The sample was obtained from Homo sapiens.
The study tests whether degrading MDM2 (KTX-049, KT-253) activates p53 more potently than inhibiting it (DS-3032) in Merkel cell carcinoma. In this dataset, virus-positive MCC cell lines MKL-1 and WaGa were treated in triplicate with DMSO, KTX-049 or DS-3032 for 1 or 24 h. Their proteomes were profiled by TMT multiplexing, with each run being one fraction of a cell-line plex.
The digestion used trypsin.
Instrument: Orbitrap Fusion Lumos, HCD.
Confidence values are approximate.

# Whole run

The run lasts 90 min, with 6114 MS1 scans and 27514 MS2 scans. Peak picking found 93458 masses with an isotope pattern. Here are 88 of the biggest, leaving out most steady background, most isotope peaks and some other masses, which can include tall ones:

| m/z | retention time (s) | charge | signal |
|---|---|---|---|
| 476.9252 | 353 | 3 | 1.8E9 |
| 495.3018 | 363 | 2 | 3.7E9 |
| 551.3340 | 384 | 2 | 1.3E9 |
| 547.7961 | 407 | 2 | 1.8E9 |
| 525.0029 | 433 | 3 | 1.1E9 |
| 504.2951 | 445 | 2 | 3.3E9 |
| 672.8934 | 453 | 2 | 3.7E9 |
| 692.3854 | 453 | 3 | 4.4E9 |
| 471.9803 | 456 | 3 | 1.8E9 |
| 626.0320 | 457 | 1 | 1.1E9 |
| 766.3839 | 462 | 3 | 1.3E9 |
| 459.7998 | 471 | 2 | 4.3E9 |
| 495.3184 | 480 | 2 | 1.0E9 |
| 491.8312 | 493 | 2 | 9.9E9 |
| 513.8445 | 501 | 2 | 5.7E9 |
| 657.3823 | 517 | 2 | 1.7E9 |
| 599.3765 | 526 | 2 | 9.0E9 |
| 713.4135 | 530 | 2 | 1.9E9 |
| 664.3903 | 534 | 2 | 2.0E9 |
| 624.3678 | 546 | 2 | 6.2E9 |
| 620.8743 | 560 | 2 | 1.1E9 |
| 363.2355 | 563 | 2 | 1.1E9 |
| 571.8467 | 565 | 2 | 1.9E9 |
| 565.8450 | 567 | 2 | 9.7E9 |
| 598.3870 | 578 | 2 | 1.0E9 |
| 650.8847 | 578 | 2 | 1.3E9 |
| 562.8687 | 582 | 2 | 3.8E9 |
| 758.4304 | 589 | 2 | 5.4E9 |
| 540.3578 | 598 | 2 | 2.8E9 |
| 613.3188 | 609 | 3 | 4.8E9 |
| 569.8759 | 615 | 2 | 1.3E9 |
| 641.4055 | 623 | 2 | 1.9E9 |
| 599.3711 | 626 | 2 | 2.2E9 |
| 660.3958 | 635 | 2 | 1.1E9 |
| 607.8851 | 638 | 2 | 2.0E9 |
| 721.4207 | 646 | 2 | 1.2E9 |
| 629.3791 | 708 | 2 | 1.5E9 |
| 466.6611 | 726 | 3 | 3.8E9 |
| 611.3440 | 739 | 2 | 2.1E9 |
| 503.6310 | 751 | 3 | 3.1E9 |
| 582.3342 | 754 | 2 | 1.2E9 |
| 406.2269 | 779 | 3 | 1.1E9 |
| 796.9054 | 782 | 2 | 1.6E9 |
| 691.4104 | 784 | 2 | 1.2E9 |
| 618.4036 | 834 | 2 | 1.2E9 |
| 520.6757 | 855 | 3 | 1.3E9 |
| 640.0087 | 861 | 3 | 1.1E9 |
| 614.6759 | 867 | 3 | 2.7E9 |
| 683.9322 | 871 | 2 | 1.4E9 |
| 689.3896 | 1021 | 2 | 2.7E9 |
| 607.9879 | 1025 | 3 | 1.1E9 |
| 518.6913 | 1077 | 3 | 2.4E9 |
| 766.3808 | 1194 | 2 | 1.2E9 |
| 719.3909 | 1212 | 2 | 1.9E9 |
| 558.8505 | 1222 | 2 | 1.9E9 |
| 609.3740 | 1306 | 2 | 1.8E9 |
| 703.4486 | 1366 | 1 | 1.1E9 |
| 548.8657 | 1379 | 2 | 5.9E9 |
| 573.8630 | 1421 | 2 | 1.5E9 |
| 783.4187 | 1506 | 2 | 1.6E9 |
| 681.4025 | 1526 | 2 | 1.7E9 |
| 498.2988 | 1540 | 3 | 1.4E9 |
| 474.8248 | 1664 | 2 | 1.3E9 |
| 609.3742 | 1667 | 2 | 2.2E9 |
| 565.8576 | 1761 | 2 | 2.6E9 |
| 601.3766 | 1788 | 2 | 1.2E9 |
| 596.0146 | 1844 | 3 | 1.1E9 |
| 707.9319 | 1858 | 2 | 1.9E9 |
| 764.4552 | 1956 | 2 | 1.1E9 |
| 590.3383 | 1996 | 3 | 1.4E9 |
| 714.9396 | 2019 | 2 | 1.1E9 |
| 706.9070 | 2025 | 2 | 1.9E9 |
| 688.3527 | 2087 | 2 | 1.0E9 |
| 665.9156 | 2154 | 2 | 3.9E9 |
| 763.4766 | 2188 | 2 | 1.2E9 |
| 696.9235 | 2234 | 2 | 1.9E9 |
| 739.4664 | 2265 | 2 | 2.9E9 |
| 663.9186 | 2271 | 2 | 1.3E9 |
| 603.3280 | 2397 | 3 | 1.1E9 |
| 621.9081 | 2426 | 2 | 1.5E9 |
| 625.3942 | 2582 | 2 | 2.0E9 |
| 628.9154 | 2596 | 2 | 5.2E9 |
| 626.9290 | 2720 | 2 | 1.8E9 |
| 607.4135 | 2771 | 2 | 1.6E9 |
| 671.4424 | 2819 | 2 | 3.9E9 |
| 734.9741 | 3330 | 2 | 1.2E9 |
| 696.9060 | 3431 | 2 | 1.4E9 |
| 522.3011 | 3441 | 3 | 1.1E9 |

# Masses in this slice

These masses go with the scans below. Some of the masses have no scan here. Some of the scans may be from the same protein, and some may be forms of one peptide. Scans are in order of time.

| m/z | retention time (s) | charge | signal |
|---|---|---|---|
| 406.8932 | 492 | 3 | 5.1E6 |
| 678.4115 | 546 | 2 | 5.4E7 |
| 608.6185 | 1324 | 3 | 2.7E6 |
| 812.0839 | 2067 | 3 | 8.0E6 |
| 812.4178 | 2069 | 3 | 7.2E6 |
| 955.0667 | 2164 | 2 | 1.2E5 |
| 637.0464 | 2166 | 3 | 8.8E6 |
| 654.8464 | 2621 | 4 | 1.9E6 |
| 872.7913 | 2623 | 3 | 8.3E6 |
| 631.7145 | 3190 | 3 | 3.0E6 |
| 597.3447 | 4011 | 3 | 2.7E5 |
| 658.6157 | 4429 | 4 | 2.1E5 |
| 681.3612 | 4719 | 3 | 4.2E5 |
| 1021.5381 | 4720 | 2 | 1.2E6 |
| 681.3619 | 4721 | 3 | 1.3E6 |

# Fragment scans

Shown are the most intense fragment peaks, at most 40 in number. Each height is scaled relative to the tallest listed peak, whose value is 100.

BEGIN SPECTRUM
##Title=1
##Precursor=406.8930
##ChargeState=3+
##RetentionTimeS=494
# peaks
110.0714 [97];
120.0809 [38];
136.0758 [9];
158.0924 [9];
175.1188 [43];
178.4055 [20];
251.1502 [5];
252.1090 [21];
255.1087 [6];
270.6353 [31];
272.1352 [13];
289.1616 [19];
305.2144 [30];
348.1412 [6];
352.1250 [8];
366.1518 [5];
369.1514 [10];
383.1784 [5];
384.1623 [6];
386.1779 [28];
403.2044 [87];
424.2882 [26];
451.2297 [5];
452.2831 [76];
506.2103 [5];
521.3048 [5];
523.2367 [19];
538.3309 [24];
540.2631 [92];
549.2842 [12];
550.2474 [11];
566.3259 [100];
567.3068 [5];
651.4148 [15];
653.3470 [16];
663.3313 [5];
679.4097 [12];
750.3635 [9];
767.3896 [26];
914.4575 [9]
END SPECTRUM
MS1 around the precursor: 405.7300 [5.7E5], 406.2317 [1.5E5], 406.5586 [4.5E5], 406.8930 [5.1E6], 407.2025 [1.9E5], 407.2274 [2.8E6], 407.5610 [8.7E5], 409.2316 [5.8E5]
Fragment annotation:
175.12	y1
289.16	y2
403.20	y3
540.26	y4
270.64	y4²⁺
653.35	y5
767.39	y6
452.28	b1
566.33	b2
679.41	b3
158.09	y1-NH3
272.14	y2-NH3
386.18	y3-NH3
523.24	y4-NH3
750.36	y6-NH3
424.29	a1
538.33	a2
651.41	a3
251.15	internal IH
252.11	internal HN
366.15	internal HNN
110.07	imm(H)
120.08	imm(F)
305.21	intact tag
First choice: (+304.21)-FNIHNNR - confident

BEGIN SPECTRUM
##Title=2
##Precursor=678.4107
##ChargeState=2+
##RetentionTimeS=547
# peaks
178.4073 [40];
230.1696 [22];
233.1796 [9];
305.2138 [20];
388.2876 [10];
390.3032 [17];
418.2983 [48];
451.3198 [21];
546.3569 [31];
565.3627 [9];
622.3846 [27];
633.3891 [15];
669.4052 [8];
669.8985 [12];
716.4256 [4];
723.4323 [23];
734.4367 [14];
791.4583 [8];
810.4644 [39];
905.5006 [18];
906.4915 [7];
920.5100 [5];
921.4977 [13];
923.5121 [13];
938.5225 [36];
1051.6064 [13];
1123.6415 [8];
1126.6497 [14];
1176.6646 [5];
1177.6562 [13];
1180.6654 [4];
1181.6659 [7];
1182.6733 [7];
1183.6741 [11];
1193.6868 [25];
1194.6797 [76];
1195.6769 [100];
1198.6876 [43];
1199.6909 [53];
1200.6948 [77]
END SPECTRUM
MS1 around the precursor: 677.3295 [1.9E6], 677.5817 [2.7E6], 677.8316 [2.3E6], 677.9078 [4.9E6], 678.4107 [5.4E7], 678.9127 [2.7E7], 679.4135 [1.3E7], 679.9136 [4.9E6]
Fragment annotation:
451.32	y1
565.36	y2
622.38	y3
723.43	y4
810.46	y5
938.52	y6
418.30	b1
546.36	b2
633.39	b3
734.44	b4
791.46	b5
905.50	b6
920.51	y6-H2O
921.50	y6-NH3
716.43	b4-H2O
390.30	a1
669.41	parent-H2O²⁺
669.90	parent-NH3²⁺
305.21	intact tag
First choice: (+304.21)-LQSTGNK(+304.21) - confident

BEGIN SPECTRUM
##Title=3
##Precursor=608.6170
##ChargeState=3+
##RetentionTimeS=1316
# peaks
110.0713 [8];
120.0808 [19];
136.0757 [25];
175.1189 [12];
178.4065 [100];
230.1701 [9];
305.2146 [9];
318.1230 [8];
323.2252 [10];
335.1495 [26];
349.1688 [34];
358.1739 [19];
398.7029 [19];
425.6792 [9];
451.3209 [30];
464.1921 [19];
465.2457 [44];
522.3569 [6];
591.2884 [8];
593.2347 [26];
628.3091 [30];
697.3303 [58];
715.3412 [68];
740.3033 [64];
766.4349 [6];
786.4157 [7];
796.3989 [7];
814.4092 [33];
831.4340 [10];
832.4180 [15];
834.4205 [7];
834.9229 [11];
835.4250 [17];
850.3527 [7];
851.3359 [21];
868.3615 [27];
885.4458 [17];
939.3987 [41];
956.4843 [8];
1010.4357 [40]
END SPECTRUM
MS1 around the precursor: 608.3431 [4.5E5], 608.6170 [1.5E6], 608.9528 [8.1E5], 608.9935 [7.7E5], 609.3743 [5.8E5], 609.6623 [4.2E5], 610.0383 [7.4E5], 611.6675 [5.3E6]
Fragment annotation:
175.12	y1
335.15	y2
464.19	y3
593.23	y4
740.30	y5
868.36	y6
939.40	y7
1010.44	y8
465.25	b1
628.31	b2
715.34	b3
814.41	b4
885.45	b5
956.48	b6
318.12	y2-NH3
850.35	y6-H2O
851.34	y6-NH3
425.68	y6-H2O²⁺
697.33	b3-H2O
796.40	b4-H2O
786.42	a4
120.08	imm(F)
136.08	imm(Y)
305.21	intact tag
First choice: (+304.21)-C(+57.02)YSVAAQFEEC(+57.02)R - confident

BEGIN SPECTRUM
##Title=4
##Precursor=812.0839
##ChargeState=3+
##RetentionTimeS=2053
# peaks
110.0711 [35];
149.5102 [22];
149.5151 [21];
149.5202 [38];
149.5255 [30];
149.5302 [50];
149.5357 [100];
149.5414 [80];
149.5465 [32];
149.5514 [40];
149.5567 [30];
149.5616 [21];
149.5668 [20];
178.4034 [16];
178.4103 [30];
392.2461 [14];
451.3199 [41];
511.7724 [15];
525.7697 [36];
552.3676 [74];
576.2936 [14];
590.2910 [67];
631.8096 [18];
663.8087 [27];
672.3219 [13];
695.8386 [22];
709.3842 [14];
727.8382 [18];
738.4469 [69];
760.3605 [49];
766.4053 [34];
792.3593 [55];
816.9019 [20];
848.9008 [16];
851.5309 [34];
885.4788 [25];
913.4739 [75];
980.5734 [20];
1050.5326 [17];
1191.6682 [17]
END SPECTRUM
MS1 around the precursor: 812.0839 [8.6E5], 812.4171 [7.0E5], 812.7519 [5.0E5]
Fragment annotation:
451.32	y1
552.37	y2
738.45	y3
851.53	y4
980.57	y5
392.25	b1
709.38	b4
766.41	b5
913.47	b6
1050.53	b7
525.77	b7²⁺
590.29	b8²⁺
663.81	b9²⁺
727.84	b10²⁺
792.36	b11²⁺
848.90	b12²⁺
1191.67	y7-CH4SO
885.48	a6
110.07	imm(H)
First choice: (+304.21)-SGPYGFHEM(+15.99)QELWTK(+304.21) - confident

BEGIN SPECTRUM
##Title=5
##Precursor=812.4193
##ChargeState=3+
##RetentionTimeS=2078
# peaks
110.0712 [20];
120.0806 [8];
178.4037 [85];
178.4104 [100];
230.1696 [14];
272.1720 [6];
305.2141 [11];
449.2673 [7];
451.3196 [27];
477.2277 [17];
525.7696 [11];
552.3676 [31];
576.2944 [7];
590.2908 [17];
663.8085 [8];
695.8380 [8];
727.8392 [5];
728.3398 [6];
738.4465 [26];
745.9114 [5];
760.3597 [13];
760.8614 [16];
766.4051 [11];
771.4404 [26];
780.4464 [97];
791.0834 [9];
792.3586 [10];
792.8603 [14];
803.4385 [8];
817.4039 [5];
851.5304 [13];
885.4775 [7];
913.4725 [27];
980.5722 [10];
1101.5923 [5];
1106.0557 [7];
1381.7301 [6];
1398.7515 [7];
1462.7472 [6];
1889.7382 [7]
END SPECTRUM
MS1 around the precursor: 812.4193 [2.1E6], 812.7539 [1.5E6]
Fragment annotation:
451.32	y1
552.37	y2
738.45	y3
851.53	y4
980.57	y5
449.27	b2
766.41	b5
913.47	b6
525.77	b7²⁺
590.29	b8²⁺
663.81	b9²⁺
727.84	b10²⁺
792.36	b11²⁺
885.48	a6
110.07	imm(H)
120.08	imm(F)
305.21	intact tag
728.34	b10²⁺ M+1
792.86	b11²⁺ M+1
First choice: (+304.21)-SGPYGFHEM(+15.99)QELWTK(+304.21) at M+1 - confident

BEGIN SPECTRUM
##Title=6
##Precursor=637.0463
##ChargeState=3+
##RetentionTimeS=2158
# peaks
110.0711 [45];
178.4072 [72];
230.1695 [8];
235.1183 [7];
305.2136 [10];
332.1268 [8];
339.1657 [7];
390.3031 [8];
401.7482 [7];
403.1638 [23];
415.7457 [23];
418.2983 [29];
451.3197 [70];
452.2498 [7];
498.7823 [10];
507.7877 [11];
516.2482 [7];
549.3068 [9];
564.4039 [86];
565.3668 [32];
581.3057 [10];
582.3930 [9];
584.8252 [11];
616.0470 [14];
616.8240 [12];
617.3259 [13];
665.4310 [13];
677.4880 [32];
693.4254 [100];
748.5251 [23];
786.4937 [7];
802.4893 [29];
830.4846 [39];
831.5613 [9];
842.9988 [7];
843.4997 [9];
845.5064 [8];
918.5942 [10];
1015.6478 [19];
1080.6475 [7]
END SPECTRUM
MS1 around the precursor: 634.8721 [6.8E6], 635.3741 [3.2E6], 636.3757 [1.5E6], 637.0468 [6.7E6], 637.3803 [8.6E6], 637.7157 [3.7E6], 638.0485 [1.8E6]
Fragment annotation:
451.32	y1
564.40	y2
677.49	y3
748.53	y4
418.30	b1
565.37	b2
693.43	b3
830.48	b4
415.75	b4²⁺
507.79	b6²⁺
581.31	b7²⁺
616.82	b8²⁺
831.56	y5-CH4SO
918.59	y6-CH4SO
1015.65	y7-CH4SO
498.78	b6-H2O²⁺
390.30	a1
665.43	a3
802.49	a4
235.12	internal HP
332.13	internal PSM(+15.99)
403.16	internal PSM(+15.99)A
516.25	internal PSM(+15.99)AI
110.07	imm(H)
305.21	intact tag
617.33	b8²⁺ M+1
First choice: (+304.21)-LFQHPSM(+15.99)AIIK(+304.21) - confident

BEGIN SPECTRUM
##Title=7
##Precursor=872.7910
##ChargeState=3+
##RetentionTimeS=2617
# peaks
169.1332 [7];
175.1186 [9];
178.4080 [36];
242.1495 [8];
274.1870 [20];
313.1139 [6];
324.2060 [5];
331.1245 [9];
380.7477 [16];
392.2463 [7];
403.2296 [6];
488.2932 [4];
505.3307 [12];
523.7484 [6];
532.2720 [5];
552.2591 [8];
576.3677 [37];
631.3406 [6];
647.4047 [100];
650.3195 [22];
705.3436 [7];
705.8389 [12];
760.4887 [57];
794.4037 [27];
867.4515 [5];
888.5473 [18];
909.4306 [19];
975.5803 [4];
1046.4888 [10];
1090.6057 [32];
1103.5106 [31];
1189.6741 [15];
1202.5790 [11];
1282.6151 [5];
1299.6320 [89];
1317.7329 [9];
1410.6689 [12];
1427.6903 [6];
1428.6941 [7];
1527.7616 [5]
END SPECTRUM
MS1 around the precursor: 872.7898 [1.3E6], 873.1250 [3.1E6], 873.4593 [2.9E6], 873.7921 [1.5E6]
Fragment annotation:
175.12	y1
274.19	y2
403.23	y3
532.27	y4
631.34	y5
794.40	y6
909.43	y7
1046.49	y8
523.75	y8²⁺
1103.51	y9
552.26	y9²⁺
1202.58	y10
1299.63	y11
650.32	y11²⁺
1427.69	y12
392.25	b1
505.33	b2
576.37	b3
647.40	b4
760.49	b5
888.55	b6
975.58	b7
1090.61	b8
1189.67	b9
1317.73	b10
1282.62	y11-NH3
1410.67	y12-NH3
705.34	y12-H2O²⁺
705.84	y12-NH3²⁺
242.15	internal LQ
313.11	internal QSD-H2O
331.12	internal QSD
1428.69	y12 M+1
First choice: (+304.21)-SLAALQSDVQPVGHDYVEEVR - confident

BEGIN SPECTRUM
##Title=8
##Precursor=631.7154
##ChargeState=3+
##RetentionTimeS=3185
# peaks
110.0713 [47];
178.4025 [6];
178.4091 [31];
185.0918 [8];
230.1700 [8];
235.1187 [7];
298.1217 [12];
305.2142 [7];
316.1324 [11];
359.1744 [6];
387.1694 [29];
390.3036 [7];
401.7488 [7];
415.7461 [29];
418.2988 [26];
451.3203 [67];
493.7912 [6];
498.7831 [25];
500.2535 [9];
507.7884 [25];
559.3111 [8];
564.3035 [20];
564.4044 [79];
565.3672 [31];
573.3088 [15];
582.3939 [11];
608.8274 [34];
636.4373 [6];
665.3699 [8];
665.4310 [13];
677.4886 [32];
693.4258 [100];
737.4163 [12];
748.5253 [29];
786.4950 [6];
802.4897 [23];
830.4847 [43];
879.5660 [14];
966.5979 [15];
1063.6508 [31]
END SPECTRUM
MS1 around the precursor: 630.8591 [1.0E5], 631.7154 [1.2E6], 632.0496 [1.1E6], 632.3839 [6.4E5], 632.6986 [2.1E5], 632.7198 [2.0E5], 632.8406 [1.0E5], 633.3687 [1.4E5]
Relative to scan 6, the neutral mass is about 15.99 Da lighter. Recurring here: scan 6's b3, b4, b4²⁺, b6²⁺, y1, y2, y3 and y4. Moved by the same mass, divided by the ion's charge: scan 6's b7²⁺ to 573.31, b8²⁺ to 608.83.
Fragment annotation:
451.32	y1
564.40	y2
677.49	y3
748.53	y4
879.57	y5
966.60	y6
1063.65	y7
418.30	b1
565.37	b2
693.43	b3
830.48	b4
415.75	b4²⁺
507.79	b6²⁺
573.31	b7²⁺
608.83	b8²⁺
665.37	b9²⁺
498.78	b6-H2O²⁺
564.30	b7-H2O²⁺
390.30	a1
665.43	a3
802.49	a4
185.09	internal PS
235.12	internal HP
298.12	internal PSM-H2O
316.13	internal PSM
387.17	internal PSMA
500.25	internal PSMAI
110.07	imm(H)
305.21	intact tag
First choice: (+304.21)-LFQHPSMAIIK(+304.21) - confident

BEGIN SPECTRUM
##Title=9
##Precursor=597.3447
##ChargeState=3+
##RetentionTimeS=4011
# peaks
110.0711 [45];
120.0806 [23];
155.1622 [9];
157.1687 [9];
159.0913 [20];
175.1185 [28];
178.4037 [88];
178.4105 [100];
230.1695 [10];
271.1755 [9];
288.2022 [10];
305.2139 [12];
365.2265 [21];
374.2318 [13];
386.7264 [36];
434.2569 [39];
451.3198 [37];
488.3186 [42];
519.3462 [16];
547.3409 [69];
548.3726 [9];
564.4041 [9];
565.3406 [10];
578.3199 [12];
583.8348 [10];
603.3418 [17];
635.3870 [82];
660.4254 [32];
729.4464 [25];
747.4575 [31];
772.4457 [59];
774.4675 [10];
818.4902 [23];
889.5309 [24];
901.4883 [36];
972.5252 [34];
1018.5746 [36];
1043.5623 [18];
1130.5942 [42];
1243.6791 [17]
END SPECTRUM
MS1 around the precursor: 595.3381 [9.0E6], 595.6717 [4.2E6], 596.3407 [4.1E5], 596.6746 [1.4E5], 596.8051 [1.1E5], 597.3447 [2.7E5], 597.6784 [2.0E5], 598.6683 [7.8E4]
Fragment annotation:
175.12	y1
288.20	y2
488.32	y4
635.39	y5
772.45	y6
386.73	y6²⁺
901.49	y7
972.53	y8
1043.56	y9
1130.59	y10
1243.68	y11
434.26	b1
547.34	b2
660.43	b3
747.46	b4
818.49	b5
889.53	b6
1018.57	b7
578.32	b8²⁺
271.18	y2-NH3
729.45	b4-H2O
519.35	a2
110.07	imm(H)
120.08	imm(F)
305.21	intact tag
First choice: (+304.21)-EILSAAEHFSIIR - confident

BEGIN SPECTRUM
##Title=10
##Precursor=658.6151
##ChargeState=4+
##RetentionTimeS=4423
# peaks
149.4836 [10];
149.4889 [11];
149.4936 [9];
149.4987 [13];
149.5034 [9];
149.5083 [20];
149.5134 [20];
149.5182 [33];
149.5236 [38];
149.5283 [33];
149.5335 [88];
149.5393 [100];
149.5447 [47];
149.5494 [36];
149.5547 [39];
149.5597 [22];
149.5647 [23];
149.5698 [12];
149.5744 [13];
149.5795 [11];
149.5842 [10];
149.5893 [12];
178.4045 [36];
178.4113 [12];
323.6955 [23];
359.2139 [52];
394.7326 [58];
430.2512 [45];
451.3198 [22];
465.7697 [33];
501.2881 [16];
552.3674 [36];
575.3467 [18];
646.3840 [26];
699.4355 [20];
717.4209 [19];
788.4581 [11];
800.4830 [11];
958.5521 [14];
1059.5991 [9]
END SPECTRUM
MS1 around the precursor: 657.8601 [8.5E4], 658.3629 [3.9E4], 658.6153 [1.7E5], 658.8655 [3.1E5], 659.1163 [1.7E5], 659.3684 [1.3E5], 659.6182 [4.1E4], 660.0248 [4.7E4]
Fragment annotation:
451.32	y1
552.37	y2
699.44	y3
800.48	y4
958.55	y6
1059.60	y7
575.35	b3
646.38	b4
717.42	b5
788.46	b6
First choice: (+304.21)-QAAAAAAAAAATAAWTGTTFTK(+304.21) - fairly confident

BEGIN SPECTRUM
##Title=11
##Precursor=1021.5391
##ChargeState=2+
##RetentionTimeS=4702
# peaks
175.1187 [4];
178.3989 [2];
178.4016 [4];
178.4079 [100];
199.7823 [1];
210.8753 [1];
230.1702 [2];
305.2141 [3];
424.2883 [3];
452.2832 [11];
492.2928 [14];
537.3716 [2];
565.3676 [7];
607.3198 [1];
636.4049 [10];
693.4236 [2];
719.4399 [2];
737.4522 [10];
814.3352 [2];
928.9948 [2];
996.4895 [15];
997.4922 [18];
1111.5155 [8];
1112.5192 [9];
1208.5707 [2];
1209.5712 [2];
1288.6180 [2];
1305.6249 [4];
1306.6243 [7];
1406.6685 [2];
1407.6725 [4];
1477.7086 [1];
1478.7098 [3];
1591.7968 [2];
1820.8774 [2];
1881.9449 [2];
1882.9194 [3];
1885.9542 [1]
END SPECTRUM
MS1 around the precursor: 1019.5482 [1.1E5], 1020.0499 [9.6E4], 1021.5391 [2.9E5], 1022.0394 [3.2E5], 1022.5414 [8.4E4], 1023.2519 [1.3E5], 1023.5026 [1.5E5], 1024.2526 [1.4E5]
Fragment annotation:
175.12	y1
492.29	y4
607.32	y5
996.49	y9
1111.52	y10
1208.57	y11
1305.62	y12
1406.67	y13
1477.71	y14
452.28	b1
565.37	b2
636.40	b3
737.45	b4
719.44	b4-H2O
424.29	a1
537.37	a2
305.21	intact tag
997.49	y9 M+1
1112.52	y10 M+1
First choice: (+304.21)-FLATPPN(+0.98)GNFADAVFR - confident

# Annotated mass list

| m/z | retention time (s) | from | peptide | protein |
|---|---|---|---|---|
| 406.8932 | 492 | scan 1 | (+304.21)-FNIHNNR | ZFR |
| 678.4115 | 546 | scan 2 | (+304.21)-LQSTGNK(+304.21) | ZFR |
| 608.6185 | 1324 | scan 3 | (+304.21)-C(+57.02)YSVAAQFEEC(+57.02)R | DNAJC13 |
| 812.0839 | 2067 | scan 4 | (+304.21)-SGPYGFHEM(+15.99)QELWTK(+304.21) | DNAJC13 |
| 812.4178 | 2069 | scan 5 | (+304.21)-SGPYGFHEM(+15.99)QELWTK(+304.21) at M+1 | DNAJC13 |
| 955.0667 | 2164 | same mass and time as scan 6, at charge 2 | (+304.21)-LFQHPSM(+15.99)AIIK(+304.21) | DNAJC13 |
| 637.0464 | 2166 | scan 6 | (+304.21)-LFQHPSM(+15.99)AIIK(+304.21) | DNAJC13 |
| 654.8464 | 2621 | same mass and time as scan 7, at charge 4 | (+304.21)-SLAALQSDVQPVGHDYVEEVR | ZFR |
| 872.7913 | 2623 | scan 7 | (+304.21)-SLAALQSDVQPVGHDYVEEVR | ZFR |
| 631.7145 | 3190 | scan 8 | (+304.21)-LFQHPSMAIIK(+304.21) | DNAJC13 |
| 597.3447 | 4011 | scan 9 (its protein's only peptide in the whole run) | (+304.21)-EILSAAEHFSIIR | MEX3D (rests on one peptide) |
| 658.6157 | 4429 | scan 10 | (+304.21)-QAAAAAAAAAATAAWTGTTFTK(+304.21) | ZFR |
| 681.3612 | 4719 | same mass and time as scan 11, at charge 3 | (+304.21)-FLATPPN(+0.98)GNFADAVFR | DNAJC13 |
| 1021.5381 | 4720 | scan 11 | (+304.21)-FLATPPN(+0.98)GNFADAVFR | DNAJC13 |
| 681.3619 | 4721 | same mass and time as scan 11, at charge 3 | (+304.21)-FLATPPN(+0.98)GNFADAVFR | DNAJC13 |

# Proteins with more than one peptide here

- Scans 1, 2, 7 and 10: 4 peptides of Zinc finger RNA-binding protein (ZFR, Q96KR1). These scans cover residues 289-310, 510-516, 553-573 and 1042-1048 of its 1074 residues.
- Scans 3, 4, 5, 6, 8 and 11: 4 peptides of DnaJ homolog subfamily C member 13 (DNAJC13, O75165). These scans cover residues 361-376, 569-579, 986-1000 and 1480-1491 of its 2243 residues.